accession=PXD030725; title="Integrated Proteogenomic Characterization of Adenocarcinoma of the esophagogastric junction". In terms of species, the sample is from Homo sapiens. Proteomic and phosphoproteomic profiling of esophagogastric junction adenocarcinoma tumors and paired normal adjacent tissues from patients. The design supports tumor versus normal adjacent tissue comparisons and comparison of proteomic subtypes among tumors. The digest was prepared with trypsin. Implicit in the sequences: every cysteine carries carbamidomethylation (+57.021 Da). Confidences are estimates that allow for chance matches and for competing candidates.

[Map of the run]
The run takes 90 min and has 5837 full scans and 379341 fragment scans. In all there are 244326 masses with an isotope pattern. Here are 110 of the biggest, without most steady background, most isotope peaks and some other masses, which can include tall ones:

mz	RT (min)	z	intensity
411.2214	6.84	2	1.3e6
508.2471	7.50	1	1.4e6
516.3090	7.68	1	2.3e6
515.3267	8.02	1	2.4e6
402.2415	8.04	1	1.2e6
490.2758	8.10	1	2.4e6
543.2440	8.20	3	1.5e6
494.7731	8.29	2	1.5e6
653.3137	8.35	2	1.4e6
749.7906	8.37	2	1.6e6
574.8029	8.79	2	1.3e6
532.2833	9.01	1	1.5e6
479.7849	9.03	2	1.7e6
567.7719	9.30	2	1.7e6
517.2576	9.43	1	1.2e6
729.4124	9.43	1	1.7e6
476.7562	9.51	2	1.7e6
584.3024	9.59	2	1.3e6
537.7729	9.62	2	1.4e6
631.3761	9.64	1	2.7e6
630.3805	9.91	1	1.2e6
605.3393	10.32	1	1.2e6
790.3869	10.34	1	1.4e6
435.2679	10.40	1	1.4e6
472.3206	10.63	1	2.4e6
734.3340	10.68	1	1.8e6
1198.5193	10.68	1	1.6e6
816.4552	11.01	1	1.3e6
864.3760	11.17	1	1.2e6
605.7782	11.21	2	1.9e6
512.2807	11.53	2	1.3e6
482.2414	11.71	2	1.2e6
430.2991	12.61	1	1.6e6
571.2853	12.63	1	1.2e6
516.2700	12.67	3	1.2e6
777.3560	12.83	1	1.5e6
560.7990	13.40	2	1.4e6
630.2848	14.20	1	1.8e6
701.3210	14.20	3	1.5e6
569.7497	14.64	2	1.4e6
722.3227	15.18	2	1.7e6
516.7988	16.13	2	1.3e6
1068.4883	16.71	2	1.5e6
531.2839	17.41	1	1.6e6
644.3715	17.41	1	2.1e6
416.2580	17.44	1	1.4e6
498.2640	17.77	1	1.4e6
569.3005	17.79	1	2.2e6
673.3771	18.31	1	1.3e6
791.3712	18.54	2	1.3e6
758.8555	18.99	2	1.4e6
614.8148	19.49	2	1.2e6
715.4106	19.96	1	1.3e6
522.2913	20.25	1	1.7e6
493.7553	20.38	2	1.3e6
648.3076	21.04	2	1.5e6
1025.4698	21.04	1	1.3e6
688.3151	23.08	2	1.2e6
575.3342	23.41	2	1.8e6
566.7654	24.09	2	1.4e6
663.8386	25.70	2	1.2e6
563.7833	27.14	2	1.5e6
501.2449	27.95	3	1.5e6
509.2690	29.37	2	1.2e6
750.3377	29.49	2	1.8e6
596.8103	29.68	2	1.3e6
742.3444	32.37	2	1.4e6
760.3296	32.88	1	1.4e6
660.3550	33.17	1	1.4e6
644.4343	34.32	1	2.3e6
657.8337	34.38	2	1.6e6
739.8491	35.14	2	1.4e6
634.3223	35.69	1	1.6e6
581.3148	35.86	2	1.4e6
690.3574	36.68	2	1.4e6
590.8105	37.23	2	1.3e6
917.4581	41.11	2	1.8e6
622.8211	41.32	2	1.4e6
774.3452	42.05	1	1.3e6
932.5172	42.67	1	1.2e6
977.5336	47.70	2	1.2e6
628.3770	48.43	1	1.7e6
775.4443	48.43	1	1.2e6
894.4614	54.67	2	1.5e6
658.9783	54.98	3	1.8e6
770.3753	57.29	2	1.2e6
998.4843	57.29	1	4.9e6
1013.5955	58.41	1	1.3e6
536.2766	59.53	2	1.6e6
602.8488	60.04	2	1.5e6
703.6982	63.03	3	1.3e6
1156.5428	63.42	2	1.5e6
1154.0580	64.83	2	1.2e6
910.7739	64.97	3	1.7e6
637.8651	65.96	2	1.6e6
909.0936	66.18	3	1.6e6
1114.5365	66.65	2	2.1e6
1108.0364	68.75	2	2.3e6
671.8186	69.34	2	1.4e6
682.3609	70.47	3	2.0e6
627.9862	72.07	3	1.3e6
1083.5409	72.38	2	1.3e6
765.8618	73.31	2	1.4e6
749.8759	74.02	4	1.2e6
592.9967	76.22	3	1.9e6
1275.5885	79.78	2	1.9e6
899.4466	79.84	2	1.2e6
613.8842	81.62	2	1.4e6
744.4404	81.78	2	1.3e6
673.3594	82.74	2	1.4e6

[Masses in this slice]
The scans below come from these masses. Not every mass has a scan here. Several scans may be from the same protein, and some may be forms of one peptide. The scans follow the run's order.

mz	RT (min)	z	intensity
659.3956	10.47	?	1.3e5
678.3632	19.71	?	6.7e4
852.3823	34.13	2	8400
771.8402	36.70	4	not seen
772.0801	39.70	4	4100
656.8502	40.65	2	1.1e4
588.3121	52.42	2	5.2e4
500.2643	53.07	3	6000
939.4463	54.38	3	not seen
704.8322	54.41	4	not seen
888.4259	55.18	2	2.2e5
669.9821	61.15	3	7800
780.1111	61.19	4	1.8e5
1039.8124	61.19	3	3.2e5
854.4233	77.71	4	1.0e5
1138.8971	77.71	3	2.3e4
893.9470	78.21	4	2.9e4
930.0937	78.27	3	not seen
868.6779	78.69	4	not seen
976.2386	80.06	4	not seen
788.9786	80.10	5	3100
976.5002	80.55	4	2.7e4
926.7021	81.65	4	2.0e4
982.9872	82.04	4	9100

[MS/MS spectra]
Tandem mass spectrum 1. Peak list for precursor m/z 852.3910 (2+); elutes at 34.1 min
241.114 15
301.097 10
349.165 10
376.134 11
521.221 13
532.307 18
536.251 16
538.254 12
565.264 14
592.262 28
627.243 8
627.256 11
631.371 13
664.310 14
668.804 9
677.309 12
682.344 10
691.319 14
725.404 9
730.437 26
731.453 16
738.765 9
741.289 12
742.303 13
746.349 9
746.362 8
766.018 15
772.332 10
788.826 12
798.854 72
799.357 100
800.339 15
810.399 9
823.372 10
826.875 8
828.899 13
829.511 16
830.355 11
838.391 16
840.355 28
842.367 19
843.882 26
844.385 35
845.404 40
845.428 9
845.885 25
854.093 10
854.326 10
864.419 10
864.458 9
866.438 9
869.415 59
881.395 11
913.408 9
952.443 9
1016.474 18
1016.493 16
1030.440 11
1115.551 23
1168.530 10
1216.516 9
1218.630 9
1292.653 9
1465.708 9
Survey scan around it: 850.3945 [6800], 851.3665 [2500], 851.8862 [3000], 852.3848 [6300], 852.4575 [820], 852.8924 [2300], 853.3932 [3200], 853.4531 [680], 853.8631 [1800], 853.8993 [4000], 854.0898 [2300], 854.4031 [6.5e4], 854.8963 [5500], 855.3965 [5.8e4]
Putative peptide: HCDTLNVSLQMGSNK
Probability correct: 0.65
Fragment annotation:
844.385 precursor-NH3++ isotope
840.355 b7
843.882 precursor-NH3++
536.251 y5
664.310 y6
741.289 b6
627.256 b5
864.419 y8
1168.530 b10

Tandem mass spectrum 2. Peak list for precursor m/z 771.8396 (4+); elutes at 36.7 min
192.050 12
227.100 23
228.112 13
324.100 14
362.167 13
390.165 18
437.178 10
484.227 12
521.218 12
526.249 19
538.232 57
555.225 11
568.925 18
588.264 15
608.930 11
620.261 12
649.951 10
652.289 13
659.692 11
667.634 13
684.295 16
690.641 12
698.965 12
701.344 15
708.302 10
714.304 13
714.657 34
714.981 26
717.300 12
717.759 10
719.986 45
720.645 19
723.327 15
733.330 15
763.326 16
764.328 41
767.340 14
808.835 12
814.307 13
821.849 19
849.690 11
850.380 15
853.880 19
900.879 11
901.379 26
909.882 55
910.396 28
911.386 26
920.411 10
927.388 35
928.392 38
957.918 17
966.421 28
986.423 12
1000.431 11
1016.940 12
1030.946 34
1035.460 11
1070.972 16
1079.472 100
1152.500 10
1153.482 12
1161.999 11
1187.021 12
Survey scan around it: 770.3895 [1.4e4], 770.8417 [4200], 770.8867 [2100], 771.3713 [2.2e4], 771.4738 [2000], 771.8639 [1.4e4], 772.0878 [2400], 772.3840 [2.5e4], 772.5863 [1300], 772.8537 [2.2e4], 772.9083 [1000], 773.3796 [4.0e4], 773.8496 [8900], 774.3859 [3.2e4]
Putative peptide: YCLTPEYPELGEPAHNHHAHNYYNSA
Probability correct: 0.90
Fragment annotation:
1079.472 y19++
538.232 b4
909.882 y16++
719.986 y19+++
764.328 b6
928.392 b7 isotope
927.388 b7
1030.946 y18++
966.421 y17++
901.379 y16-NH3++
227.100 internal-PE
526.249 internal-PELGE
390.165 internal-PEY
957.918 y17-NH3++
1070.972 y19-NH3++
324.100 b2
767.340 precursor-H2O++++
1153.482 b9
849.690 y22+++
900.879 y16-H2O++
437.178 b3
1152.500 y20-NH3++

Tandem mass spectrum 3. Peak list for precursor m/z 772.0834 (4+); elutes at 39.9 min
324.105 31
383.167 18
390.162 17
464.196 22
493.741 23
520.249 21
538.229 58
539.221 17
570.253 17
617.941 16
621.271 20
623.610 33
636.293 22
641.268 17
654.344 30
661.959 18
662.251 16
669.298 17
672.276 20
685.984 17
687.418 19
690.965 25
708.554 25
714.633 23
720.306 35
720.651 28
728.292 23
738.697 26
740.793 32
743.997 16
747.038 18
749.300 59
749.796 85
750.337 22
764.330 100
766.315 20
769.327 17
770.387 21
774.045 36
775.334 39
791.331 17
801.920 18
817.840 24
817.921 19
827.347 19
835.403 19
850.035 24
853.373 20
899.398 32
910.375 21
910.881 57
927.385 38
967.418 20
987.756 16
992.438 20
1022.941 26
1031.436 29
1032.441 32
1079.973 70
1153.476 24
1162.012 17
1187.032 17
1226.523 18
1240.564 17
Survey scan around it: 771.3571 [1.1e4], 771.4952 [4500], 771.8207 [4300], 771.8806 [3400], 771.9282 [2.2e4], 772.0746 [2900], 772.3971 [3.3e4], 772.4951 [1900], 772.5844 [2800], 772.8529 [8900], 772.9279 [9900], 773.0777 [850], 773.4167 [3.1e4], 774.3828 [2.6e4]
Putative peptide: YCLTPEYPELGEPAHNHHAHN(+0.98)YYNSA
Probability correct: 0.40
Alternatives: YCLTPEYPELGEPAHNHHAHNYYN(+0.98)SA, 0.35; YCLTPEYPELGEPAHN(+0.98)HHAHNYYNSA, 0.10
These differ only in where the modification sits.
Fragment annotation for the leading candidate:
764.330 b6
1079.973 y19++
538.229 b4
927.385 b7
720.306 y19+++
899.398 a7
324.105 b2
1031.436 y18++
1022.941 y18-NH3++
850.035 y22+++
1153.476 b9
910.375 y16++
1226.523 b21-NH3++
390.162 internal-PEY
539.221 y9++

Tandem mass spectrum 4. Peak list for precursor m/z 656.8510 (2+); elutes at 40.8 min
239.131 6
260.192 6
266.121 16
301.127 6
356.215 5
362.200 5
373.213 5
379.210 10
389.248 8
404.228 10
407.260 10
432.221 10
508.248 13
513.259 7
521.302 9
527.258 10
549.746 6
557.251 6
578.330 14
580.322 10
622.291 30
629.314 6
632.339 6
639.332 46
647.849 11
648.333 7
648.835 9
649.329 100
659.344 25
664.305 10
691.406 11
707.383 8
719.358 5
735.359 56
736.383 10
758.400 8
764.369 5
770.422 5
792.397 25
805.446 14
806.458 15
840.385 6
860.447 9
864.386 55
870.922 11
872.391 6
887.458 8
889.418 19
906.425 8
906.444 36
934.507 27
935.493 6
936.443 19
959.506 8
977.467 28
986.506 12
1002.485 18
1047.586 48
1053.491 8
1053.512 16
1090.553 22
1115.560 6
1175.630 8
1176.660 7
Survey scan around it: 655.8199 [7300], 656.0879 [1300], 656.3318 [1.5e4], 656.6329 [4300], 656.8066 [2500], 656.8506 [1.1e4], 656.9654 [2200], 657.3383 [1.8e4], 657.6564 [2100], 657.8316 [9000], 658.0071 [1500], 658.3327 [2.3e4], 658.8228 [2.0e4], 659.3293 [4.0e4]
Putative peptide: HQLENIGNFIK
Probability correct: 0.99
Fragment annotation:
1047.586 y9
906.444 b8
622.291 b5
934.507 y8
792.397 b7
889.418 b8-NH3
266.121 b2
1053.512 b9
805.446 y7
578.330 y5
508.248 b4
691.406 y6
647.849 precursor-H2O++
407.260 y3
432.221 internal-IGNF
379.210 b3
527.258 b9++
521.302 y4
648.835 precursor-NH3++ isotope
1175.630 y10
648.333 precursor-NH3++
260.192 y2

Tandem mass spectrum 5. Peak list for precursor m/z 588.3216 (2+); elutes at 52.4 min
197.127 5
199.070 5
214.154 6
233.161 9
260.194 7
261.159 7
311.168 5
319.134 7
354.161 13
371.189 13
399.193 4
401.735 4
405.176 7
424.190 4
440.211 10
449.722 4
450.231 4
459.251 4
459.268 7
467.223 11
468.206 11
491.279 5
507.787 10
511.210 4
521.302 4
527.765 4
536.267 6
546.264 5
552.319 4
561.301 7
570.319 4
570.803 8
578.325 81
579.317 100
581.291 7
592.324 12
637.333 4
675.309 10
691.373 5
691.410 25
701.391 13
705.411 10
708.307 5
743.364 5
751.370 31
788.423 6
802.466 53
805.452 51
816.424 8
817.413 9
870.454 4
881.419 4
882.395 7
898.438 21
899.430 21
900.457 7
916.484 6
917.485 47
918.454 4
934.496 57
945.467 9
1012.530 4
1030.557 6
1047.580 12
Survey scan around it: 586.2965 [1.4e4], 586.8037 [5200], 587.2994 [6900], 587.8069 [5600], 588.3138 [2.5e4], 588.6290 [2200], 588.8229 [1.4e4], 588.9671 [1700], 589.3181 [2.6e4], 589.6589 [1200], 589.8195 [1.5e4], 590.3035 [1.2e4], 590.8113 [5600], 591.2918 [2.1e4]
Against scan 4, the neutral mass is about 137.06 Da lighter. Shared peaks include scan 4's y2, y4, y5, y6, y7, y8 and y9. Shifted by that mass: scan 4's b4 to 371.189 (b3 here).
Putative peptide: QLENIGNFIK
Probability correct: 0.99
Fragment annotation:
579.317 precursor-H2O++
578.325 y5
934.496 y8
805.452 y7
751.370 b7-H2O
691.410 y6
899.430 b8-NH3
898.438 b8-H2O
371.189 b3
354.161 b3-NH3
1047.580 y9
468.206 b4-NH3
467.223 b4-H2O
233.161 internal-FI-CO
581.291 b5-NH3
561.301 y5-NH3
260.194 y2
261.159 internal-FI
1030.557 y9-NH3
214.154 a2
788.423 y7-NH3
916.484 y8-H2O
399.193 internal-NIGN
521.302 y4
637.333 b6-H2O

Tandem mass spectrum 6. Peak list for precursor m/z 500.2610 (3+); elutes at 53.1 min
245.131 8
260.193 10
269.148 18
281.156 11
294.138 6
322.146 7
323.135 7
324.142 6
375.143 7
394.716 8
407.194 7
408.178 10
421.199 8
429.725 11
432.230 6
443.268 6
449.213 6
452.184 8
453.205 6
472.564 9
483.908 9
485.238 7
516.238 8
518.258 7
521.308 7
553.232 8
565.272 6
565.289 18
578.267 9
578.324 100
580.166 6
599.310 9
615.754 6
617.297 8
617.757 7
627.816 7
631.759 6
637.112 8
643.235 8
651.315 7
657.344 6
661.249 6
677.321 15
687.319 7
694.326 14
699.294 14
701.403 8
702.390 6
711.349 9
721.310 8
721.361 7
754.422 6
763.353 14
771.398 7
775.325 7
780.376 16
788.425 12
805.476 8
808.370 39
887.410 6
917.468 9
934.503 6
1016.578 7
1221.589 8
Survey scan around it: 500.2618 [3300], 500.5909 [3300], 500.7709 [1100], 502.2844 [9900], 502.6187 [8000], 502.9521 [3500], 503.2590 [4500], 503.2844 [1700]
Relative to scan 4, the neutral mass is about 186.07 Da heavier. The peaks in common include that scan's y2, y4, y5 and y8. Shifted by that mass: that scan's b3 to 565.289 (b4 here), b4 to 694.326 (b5 here), b5 to 808.370 (b6 here).
Putative peptide: WHQLENIGNFIK
Probability correct: 0.99
Fragment annotation:
578.324 y5
808.370 b6
565.289 b4
780.376 a6
694.326 b5
788.425 y7-NH3
281.156 y5-NH3++
260.193 y2
917.468 y8-NH3
394.716 y7-NH3++
1221.589 b10-H2O
521.308 y4
324.142 b2
934.503 y8

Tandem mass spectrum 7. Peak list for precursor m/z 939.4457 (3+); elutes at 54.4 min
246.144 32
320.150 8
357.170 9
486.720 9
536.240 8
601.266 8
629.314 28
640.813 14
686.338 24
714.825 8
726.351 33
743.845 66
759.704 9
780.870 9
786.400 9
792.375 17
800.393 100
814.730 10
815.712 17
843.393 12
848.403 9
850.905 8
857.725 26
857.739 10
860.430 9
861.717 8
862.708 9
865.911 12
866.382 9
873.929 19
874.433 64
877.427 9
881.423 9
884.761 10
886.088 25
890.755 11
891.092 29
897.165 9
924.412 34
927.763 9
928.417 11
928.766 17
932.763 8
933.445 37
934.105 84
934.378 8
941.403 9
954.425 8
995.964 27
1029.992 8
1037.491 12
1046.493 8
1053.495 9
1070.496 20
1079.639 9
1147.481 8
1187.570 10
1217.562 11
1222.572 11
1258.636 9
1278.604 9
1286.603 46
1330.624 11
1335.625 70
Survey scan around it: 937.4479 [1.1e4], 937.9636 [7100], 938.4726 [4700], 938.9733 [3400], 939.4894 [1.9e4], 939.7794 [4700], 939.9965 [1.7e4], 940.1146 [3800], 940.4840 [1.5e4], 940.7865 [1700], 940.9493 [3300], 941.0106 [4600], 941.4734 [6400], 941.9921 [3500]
Putative peptide: YGVKPHDIFEANDLFENTNHTQVQ
Probability correct: 0.90
Fragment annotation:
800.393 b14++
1335.625 b23++
743.845 b13++
933.445 precursor-H2O+++
924.412 y8-NH3
726.351 y6
246.144 y2
629.314 b11++
686.338 b12++
1070.496 y9
873.929 b15++
1037.491 b18-NH3++
1217.562 y10
1330.624 y11
357.170 y3-NH3
714.825 y12-NH3++

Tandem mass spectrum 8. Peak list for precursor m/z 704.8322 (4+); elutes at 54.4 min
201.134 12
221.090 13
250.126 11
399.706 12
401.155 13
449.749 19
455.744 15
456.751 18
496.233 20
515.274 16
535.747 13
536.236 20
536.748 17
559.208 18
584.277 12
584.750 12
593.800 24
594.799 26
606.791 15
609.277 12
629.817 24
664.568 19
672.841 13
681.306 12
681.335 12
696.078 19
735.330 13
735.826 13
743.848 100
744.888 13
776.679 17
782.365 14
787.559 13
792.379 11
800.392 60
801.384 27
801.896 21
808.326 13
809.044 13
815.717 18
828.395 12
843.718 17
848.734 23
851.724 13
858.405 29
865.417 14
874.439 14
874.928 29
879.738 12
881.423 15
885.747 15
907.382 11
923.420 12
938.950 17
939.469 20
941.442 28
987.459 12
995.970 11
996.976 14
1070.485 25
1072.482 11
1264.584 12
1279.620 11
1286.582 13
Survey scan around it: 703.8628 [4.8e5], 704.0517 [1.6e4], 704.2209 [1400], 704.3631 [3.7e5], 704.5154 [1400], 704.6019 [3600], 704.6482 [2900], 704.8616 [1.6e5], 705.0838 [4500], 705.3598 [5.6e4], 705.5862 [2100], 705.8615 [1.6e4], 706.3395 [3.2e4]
Same neutral mass as scan 7, at another charge and at about the same time. Recurring here: that scan's b13++, b14++ and y9.
Putative peptide: YGVKPHDIFEANDLFENTNHTQVQ
Probability correct: 0.90
Fragment annotation:
743.848 b13++
800.392 b14++
941.442 y8
1070.485 y9
593.800 b10++
496.233 b13+++
455.744 b8++
865.417 b15-NH3++
535.747 y9++
221.090 b2
735.826 b13-NH3++ isotope
735.330 b13-NH3++
609.277 y10++
923.420 y8-H2O

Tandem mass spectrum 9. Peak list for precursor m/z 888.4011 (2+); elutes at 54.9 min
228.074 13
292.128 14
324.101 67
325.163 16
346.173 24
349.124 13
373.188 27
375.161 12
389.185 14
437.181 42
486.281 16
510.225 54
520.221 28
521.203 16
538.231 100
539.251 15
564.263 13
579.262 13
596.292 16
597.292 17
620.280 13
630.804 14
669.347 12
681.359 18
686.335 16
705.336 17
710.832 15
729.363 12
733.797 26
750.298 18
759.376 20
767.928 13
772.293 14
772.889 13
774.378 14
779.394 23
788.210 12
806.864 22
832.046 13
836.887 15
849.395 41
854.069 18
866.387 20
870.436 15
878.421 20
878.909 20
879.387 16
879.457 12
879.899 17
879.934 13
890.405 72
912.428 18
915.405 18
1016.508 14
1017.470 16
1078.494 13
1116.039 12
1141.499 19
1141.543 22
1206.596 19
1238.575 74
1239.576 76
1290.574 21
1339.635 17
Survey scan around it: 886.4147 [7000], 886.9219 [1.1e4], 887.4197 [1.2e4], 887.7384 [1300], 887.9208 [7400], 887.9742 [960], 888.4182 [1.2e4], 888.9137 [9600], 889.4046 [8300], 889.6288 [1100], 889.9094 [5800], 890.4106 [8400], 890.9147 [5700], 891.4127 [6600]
Against scan 2, the neutral mass is about 1308.54 Da lighter. Shared peaks include that scan's b2, b3 and b4.
Putative peptide: YCLTPEYPELGEPAH
Probability correct: 0.99
Fragment annotation:
538.231 b4
1239.576 y11 isotope
1238.575 y11
324.101 b2
510.225 y5
437.181 b3
849.395 y8
520.221 b4-H2O
806.864 y14++
1141.499 y10
1339.635 y12
879.899 precursor-NH3++
879.387 precursor-H2O++

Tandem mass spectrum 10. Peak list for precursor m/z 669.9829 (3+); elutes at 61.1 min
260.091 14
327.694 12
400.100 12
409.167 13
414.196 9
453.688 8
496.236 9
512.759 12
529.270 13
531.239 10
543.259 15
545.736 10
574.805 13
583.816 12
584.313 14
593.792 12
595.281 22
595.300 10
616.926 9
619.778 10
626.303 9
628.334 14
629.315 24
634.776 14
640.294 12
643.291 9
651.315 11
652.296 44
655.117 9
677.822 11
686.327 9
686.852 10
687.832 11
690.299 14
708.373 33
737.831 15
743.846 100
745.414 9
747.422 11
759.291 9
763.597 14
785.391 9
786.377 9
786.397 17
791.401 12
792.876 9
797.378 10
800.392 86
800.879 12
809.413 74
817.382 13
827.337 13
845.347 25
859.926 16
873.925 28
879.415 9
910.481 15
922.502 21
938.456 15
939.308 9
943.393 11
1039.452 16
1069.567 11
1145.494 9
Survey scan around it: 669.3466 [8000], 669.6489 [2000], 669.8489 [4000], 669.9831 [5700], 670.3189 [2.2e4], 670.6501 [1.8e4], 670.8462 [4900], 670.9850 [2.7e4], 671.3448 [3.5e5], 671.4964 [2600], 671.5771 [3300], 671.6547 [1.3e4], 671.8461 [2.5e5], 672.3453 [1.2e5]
Against scan 8, this peptide measures about 808.37 Da lighter. Recurring here: that scan's b10++, b13++ and b14++.
Putative peptide: YGVKPHDIFEANDLFEN
Probability correct: 0.99
Fragment annotation:
743.846 b13++
800.392 b14++
873.925 b15++
629.315 b11++
938.456 b16++
910.481 b8
409.167 y3
529.270 b9++
593.792 b10++
791.401 b14-H2O++
677.822 b12-NH3++
797.378 b7
686.327 b12++
414.196 internal-ANDL

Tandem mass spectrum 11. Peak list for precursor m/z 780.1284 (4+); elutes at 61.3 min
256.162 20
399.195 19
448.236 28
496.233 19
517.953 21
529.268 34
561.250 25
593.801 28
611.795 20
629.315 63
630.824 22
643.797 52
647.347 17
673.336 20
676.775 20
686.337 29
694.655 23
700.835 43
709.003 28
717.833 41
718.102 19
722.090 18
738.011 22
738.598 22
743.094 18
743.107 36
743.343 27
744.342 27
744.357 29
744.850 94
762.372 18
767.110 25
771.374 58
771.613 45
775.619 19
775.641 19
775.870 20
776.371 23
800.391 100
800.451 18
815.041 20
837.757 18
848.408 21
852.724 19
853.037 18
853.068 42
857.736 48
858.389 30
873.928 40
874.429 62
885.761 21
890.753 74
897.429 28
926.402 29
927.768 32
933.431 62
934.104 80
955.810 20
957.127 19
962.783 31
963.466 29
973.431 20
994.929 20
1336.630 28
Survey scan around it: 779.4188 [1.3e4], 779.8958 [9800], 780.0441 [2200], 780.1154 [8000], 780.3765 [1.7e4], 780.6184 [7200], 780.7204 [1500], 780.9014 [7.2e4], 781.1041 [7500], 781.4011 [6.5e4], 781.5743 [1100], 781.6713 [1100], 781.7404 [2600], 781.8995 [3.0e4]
Relative to scan 7, the neutral mass is about 301.17 Da heavier. The peaks in common include that scan's b11++, b12++, b14++ and b15++.
Putative peptide: YGVKPHDIFEANDLFENTNHTQVQSTL
Probability correct: 0.99
Fragment annotation:
800.391 b14++
890.753 b23+++
629.315 b11++
933.431 b24+++
874.429 b15++ isotope
857.736 b22+++
873.928 b15++
529.268 b9++
858.389 y22+++
686.337 b12++
448.236 y4
593.801 b10++
815.041 b21+++
775.870 precursor-NH3++++
399.195 b7++
775.619 precursor-H2O++++
496.233 b13+++

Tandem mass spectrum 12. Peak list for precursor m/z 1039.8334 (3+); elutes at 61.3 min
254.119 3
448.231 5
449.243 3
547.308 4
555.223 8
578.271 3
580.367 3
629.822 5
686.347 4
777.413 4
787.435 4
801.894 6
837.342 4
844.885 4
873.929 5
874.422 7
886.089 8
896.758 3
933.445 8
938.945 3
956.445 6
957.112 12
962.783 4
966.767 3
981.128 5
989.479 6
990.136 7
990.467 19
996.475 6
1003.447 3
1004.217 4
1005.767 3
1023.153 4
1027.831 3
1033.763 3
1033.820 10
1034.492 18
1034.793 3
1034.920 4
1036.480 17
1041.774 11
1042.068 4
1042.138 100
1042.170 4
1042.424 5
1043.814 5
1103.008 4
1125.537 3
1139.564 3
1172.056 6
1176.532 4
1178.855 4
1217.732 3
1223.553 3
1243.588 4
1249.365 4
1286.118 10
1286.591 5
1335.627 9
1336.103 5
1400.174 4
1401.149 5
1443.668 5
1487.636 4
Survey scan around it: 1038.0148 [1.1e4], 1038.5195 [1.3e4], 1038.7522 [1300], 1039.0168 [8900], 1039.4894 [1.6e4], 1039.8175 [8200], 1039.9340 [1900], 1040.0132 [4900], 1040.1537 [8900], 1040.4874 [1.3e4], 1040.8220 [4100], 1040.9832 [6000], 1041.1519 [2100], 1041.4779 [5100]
Same neutral mass as scan 11, at another charge and at about the same time. Recurring here: scan 11's b12++, b15++ and y4.
Putative peptide: YGVKPHDIFEANDLFENTNHTQVQSTL
Probability correct: 0.50
Fragment annotation:
1033.820 precursor-H2O+++
1286.118 b22++
1335.627 b23++
933.445 y24+++
873.929 b15++
448.231 y4
1103.008 b19++
686.347 b12++
547.308 y5

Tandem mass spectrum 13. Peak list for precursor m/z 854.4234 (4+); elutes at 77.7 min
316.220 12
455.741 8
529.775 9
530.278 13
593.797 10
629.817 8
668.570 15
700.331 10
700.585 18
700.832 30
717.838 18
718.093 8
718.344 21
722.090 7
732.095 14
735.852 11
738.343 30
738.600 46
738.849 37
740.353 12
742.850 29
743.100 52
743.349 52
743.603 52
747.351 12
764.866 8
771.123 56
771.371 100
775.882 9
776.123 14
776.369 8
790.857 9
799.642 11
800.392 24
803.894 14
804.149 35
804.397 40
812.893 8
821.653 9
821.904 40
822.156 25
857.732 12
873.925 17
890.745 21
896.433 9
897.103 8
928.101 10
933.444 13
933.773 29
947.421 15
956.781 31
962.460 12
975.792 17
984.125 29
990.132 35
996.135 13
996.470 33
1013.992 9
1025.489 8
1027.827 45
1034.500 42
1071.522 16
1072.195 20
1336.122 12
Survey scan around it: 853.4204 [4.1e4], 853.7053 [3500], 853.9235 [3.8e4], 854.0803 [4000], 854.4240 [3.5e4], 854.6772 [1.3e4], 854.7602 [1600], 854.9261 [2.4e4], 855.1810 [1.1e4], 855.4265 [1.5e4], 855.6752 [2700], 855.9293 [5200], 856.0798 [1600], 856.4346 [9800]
Against scan 11, this peptide measures about 297.18 Da heavier. Shared peaks include scan 11's b10++, b14++, b15++, b22+++ and b24+++.
Putative peptide: YGVKPHDIFEANDLFENTNHTQVQSTLLAL
Probability correct: 0.85
Fragment annotation:
996.470 b26+++ isotope
933.773 b24+++ isotope
800.392 b14++
873.925 b15++
1071.522 b28+++
933.444 b24+++
996.135 b26+++
857.732 b22+++
316.220 y3
962.460 b25+++
593.797 b10++
455.741 b8++

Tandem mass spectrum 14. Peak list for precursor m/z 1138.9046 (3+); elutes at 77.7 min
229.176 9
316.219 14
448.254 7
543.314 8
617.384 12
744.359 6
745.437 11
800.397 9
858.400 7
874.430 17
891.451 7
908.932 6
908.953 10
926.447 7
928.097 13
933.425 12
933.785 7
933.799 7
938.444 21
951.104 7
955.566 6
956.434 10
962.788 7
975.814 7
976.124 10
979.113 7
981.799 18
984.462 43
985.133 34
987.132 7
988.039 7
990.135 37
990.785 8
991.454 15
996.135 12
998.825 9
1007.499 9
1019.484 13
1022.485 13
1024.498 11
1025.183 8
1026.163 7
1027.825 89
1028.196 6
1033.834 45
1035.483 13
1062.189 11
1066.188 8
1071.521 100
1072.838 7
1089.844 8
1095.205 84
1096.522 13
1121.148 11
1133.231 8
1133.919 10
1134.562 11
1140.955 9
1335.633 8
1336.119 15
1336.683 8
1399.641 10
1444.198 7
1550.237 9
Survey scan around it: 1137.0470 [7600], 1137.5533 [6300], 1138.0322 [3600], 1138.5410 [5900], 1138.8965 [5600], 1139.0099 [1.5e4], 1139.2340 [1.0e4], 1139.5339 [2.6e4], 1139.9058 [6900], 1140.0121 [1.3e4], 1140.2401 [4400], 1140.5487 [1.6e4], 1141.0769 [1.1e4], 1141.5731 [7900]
Putative peptide: YGVKPHDIFEANDLFENTNHTQVQSTLLAL
Probability correct: 0.60
Fragment annotation:
938.444 b16++
316.219 y3
617.384 y6
745.437 y7
1399.641 b24++
800.397 b14++
1550.237 b27++
1133.231 precursor-NH3+++
1335.633 b23++
448.254 b4

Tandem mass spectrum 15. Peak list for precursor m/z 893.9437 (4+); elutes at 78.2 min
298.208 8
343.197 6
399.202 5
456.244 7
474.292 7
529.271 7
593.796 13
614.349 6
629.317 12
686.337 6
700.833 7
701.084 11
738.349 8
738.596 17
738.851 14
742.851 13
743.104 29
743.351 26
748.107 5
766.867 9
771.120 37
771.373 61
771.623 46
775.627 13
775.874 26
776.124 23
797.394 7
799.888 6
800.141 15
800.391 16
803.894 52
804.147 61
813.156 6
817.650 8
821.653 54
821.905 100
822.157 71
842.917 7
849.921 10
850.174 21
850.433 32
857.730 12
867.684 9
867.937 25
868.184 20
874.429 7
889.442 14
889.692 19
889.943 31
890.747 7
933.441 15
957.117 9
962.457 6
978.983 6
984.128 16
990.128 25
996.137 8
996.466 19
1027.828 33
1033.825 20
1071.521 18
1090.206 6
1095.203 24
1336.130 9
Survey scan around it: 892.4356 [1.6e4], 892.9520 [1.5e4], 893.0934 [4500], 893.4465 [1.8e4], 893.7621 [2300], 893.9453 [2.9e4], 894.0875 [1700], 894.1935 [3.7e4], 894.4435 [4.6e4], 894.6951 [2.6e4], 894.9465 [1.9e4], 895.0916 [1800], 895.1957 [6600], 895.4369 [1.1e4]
Relative to scan 13, the neutral mass is about 158.08 Da heavier. Recurring here: that scan's b10++, b14++, b22+++, b24+++, b25+++, b26+++ and b28+++. Moved by the same mass: scan 13's y3 to 474.292 (y5 here).
Putative peptide: YGVKPHDIFEANDLFENTNHTQVQSTLLALAS
Probability correct: 0.90
Fragment annotation:
889.943 precursor-NH3++++ isotope
1095.203 b29+++
1033.825 b27+++
996.466 b26+++ isotope
889.692 precursor-NH3++++
1071.521 b28+++
800.391 b14++
933.441 b24+++
889.442 precursor-H2O++++
593.796 b10++
629.317 b11++
857.730 b22+++
996.137 b26+++
890.747 b23+++
797.394 b7
474.292 y5
529.271 b9++
962.457 b25+++
686.337 b12++
343.197 y4-H2O
978.983 y18-NH3++
399.202 b7++

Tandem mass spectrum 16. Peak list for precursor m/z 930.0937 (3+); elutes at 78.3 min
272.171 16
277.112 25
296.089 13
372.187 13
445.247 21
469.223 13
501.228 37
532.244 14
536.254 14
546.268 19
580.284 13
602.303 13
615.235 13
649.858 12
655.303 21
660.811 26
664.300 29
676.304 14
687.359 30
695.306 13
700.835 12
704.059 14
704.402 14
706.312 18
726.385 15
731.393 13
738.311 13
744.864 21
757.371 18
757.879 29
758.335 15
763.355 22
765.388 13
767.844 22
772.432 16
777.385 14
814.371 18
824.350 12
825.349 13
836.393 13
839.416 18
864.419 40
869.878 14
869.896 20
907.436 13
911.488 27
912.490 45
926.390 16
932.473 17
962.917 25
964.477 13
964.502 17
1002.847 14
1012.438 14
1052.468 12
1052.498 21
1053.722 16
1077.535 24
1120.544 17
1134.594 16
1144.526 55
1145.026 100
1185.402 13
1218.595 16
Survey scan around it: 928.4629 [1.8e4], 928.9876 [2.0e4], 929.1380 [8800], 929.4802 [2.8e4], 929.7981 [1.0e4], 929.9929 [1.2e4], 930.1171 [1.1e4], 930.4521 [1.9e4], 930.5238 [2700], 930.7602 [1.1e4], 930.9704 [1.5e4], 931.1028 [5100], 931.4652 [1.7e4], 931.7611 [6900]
Putative peptide: Q(-17.03)IFEPGLGMEHCDTLNVSLQMGSNK
Probability correct: 0.35
Fragment annotation:
1145.026 y21++ isotope
1144.526 y21++
864.419 y8
501.228 b4
664.300 y6
962.917 b17++
1077.535 y10
655.303 b6
777.385 y7
536.254 y5
580.284 b5-H2O
372.187 b3

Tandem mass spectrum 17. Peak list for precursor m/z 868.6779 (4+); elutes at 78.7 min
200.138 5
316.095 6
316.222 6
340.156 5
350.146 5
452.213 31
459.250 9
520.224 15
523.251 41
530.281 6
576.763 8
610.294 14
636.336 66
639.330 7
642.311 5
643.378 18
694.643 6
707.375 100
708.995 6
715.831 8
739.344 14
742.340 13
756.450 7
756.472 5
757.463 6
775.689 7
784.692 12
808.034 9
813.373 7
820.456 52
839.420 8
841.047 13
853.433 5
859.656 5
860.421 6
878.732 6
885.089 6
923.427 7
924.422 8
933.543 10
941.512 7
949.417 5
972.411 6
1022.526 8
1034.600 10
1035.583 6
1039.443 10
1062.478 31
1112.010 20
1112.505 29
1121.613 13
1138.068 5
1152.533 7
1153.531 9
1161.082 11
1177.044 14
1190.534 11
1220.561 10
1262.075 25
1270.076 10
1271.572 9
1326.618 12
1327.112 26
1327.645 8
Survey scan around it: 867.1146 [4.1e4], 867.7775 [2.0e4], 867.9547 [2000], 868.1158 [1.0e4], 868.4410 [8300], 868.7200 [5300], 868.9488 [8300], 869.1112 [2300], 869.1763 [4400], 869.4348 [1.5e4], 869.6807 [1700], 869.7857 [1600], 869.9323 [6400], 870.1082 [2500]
Putative peptide: PHDIFEANDLFENTNHTQVQSTLLALASM(+15.99)AK
Probability correct: 0.99
Fragment annotation:
707.375 y7
636.336 y6
820.456 y8
523.251 y5
452.213 y4
1062.478 b18++
1112.505 b19++ isotope
1327.112 b23++ isotope
1112.010 b19++
643.378 y7-CH4SO
520.224 b9++
610.294 b5
739.344 b6
1121.613 y11
1326.618 b23++
933.543 y9
1034.600 y10
1270.076 b22++
1039.443 b9
1153.531 b10 isotope
576.763 b10++
1022.526 y19++
924.422 b8
1152.533 b10
813.373 b21+++
200.138 y2-H2O
350.146 b3

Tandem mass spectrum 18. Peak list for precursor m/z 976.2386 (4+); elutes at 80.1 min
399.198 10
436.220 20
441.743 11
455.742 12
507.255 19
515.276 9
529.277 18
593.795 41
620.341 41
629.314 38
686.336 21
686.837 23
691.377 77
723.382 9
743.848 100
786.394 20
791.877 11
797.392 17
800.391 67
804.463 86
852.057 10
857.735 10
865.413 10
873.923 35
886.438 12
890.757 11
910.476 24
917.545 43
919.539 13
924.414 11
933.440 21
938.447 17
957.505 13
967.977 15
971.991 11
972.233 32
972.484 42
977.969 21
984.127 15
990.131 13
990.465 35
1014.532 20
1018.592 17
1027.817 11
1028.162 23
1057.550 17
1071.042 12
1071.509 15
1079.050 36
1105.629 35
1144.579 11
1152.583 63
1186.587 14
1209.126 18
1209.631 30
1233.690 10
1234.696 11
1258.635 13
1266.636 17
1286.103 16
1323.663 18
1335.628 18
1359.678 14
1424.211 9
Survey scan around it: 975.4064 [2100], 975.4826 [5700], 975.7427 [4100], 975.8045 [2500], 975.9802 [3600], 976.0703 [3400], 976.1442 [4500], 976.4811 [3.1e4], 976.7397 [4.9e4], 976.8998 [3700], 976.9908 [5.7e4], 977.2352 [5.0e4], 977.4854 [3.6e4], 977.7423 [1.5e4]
Putative peptide: YGVKPHDIFEANDLFENTNH(+15.99)TQVQ(-17.03)STLLALASMAK
Probability correct: 0.40
Fragment annotation:
743.848 b13++
804.463 y8
691.377 y7
800.391 b14++
917.545 y9
593.795 b10++
620.341 y6
629.314 b11++
1105.629 y11
873.923 b15++
910.476 b8
686.837 b12++ isotope
686.336 b12++
436.220 y4
507.255 y5
529.277 b9++
797.392 b7
1018.592 y10
938.447 b16++
1057.550 b9
1186.587 b10
455.742 b8++
791.877 b14-NH3++
399.198 b7++
865.413 b15-NH3++

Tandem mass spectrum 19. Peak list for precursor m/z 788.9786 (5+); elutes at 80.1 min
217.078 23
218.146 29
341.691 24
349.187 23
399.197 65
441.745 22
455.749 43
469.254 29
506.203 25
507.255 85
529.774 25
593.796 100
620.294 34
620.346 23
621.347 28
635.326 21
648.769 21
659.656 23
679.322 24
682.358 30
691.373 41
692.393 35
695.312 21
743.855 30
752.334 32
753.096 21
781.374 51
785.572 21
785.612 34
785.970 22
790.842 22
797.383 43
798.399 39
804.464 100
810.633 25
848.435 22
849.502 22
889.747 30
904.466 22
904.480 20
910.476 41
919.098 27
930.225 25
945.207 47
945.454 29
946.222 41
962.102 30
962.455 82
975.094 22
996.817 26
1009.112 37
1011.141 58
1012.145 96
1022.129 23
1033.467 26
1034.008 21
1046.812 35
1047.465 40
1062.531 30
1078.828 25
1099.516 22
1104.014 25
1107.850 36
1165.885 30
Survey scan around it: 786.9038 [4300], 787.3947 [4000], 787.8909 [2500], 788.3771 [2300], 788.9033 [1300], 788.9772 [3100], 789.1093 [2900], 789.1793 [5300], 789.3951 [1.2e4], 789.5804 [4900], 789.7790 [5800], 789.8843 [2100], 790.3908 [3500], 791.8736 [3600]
Putative peptide: YGVKPHDIFEANDLFENTNHTQVQSTLLALASMAK with a calcium ion in place of two protons (+37.947 Da) (unlocalised)
Probability correct: 0.40
Fragment annotation:
593.796 b10++
804.464 y8
507.255 y5
399.197 b7++
1011.141 y27+++
781.374 y21+++
797.383 b7
455.749 b8++
910.476 b8
691.373 y7
1107.850 b29+++
743.855 b13++
962.102 y26+++
682.358 b6
218.146 y2
919.098 y25+++
341.691 b6++
620.346 y6
349.187 y3
975.094 b25+++
785.572 precursor-NH3^5

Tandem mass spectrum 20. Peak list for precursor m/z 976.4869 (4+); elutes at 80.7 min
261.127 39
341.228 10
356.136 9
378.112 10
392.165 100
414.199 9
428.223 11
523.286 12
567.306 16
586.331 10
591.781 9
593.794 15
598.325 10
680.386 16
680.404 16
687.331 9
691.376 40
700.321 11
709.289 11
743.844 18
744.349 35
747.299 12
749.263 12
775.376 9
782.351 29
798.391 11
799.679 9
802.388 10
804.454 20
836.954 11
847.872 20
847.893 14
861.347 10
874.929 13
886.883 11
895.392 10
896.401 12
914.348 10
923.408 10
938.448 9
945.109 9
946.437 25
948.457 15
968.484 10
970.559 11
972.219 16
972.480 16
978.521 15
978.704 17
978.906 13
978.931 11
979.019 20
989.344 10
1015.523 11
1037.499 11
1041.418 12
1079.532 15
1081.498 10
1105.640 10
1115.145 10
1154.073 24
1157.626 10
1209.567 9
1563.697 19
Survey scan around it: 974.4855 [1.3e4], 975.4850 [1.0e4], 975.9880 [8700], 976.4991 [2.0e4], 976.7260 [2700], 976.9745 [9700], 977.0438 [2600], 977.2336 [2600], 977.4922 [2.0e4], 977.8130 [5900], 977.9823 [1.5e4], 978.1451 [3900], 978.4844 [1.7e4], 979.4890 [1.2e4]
Relative to scan 10, the neutral mass is about 1894.99 Da heavier. Shared peaks include scan 10's b10++, b13++ and b16++.
Putative peptide: YGVKPHDIFEANDLFENTNHTQVQSTLLALASMAK
Probability correct: 0.60
Fragment annotation:
691.376 y7
804.454 y8
743.844 b13++
972.219 precursor-NH3++++
593.794 b10++
1037.499 b18-NH3++
1105.640 y11
938.448 b16++

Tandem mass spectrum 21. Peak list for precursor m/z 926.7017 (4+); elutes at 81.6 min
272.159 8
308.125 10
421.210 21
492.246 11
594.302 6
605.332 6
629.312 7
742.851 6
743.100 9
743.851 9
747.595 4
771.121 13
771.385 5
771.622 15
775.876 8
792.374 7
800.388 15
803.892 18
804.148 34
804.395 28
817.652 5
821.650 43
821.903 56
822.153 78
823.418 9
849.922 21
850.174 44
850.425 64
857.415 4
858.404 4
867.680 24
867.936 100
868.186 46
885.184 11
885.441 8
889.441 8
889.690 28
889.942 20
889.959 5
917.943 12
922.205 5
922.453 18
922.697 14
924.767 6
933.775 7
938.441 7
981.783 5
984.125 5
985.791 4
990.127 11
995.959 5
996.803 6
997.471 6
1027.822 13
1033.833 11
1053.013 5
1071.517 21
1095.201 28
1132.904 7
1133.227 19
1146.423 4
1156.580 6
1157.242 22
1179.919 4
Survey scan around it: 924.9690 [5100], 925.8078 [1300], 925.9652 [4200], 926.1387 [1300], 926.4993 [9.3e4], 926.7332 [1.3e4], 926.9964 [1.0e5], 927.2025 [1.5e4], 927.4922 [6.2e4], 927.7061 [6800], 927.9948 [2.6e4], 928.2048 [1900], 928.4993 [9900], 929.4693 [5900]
Compared with scan 15, this peptide measures about 131.03 Da heavier. Shared peaks include that scan's b11++, b14++, b27+++, b28+++ and b29+++. Moved by the same mass: that scan's y5 to 605.332 (y6 here).
Putative peptide: YGVKPHDIFEANDLFENTNHTQVQSTLLALASM
Probability correct: 0.90
Fragment annotation:
1095.201 b29+++
421.210 y4
1071.517 b28+++
922.453 precursor-NH3++++
800.388 b14++
922.697 precursor-NH3++++ isotope
492.246 y5
1033.833 b27+++
308.125 y3
743.851 b13++
938.441 b16++
1132.904 b30+++
629.312 b11++
1156.580 b31+++
605.332 y6
922.205 precursor-H2O++++
1053.013 y19++

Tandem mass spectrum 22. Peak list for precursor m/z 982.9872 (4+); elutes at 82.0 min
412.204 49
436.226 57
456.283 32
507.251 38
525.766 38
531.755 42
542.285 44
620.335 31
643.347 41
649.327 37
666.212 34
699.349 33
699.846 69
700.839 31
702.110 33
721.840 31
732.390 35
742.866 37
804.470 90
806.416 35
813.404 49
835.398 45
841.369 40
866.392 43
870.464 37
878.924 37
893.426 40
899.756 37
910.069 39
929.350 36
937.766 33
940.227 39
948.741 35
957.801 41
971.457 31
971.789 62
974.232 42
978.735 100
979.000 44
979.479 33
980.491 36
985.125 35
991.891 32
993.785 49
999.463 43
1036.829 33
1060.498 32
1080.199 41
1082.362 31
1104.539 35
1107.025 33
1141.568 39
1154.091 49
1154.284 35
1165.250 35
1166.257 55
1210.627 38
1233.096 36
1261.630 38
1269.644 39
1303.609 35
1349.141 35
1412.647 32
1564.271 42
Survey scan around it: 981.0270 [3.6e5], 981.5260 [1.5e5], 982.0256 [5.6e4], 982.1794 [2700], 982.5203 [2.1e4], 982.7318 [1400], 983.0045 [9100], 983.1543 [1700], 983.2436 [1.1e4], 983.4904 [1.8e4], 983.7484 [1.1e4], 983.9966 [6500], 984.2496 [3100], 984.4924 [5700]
Putative peptide: (+26.02)-YGVKPHDIFEANDLFENTNHTQVQSTLLALASMAK
Probability correct: 0.30
Fragment annotation:
978.735 precursor-NH3++++
804.470 y8
436.226 y4
412.204 b7++
813.404 b14++
542.285 b9++
866.392 b22+++
999.463 b17-H2O++
1080.199 b28+++
1141.568 b30+++
507.251 y5
1261.630 b34+++
806.416 y22+++
1165.250 b31+++
1107.025 b19-H2O++
699.349 b12++
1412.647 b24++
620.335 y6

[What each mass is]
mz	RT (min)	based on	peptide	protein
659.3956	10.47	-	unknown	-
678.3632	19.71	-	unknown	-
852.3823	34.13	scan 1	HCDTLNVSLQMGSNK (uncertain)	CNN1, if the peptide is right
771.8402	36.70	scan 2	YCLTPEYPELGEPAHNHHAHNYYNSA	CNN1
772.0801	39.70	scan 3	YCLTPEYPELGEPAHNHHAHN(+0.98)YYNSA (site uncertain)	CNN1
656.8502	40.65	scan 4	HQLENIGNFIK	CNN1
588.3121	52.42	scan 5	QLENIGNFIK	CNN1 (or a close relative)
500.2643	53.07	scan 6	WHQLENIGNFIK	CNN1
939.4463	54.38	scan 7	YGVKPHDIFEANDLFENTNHTQVQ	CNN1
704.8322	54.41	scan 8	YGVKPHDIFEANDLFENTNHTQVQ	CNN1
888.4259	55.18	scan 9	YCLTPEYPELGEPAH	CNN1
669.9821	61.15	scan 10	YGVKPHDIFEANDLFEN	CNN1
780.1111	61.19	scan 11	YGVKPHDIFEANDLFENTNHTQVQSTL	CNN1
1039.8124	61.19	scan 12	YGVKPHDIFEANDLFENTNHTQVQSTL (uncertain)	CNN1, if the peptide is right
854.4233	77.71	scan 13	YGVKPHDIFEANDLFENTNHTQVQSTLLAL	CNN1
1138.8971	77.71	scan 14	YGVKPHDIFEANDLFENTNHTQVQSTLLAL (uncertain)	CNN1, if the peptide is right
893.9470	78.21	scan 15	YGVKPHDIFEANDLFENTNHTQVQSTLLALAS	CNN1
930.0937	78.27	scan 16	Q(-17.03)IFEPGLGMEHCDTLNVSLQMGSNK (only a guess)	CNN1, if the peptide is right
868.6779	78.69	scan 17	PHDIFEANDLFENTNHTQVQSTLLALASM(+15.99)AK	CNN1
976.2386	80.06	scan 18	YGVKPHDIFEANDLFENTNH(+15.99)TQVQ(-17.03)STLLALASMAK (only a guess)	CNN1, if the peptide is right
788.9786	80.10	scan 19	YGVKPHDIFEANDLFENTNHTQVQSTLLALASMAK, carrying a calcium ion in place of two protons (+37.947 Da) at an undetermined site (only a guess)	CNN1, if the peptide is right
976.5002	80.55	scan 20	YGVKPHDIFEANDLFENTNHTQVQSTLLALASMAK (uncertain)	CNN1, if the peptide is right
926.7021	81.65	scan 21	YGVKPHDIFEANDLFENTNHTQVQSTLLALASM	CNN1
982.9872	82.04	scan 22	(+26.02)-YGVKPHDIFEANDLFENTNHTQVQSTLLALASMAK (only a guess)	CNN1, if the peptide is right

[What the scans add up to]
- Scans 2, 3, 4, 5, 6, 7, 8, 9, 10, 11, 13, 15, 17 and 21: 12 peptides of Calponin-1 (CNN1, P51911). These scans cover residues 82-93, 98-132 and 272-297 of its 297 residues. 1 of the peptides could also come from a close relative. Scans 1, 12, 14, 16, 18, 19, 20 and 22 may belong here too.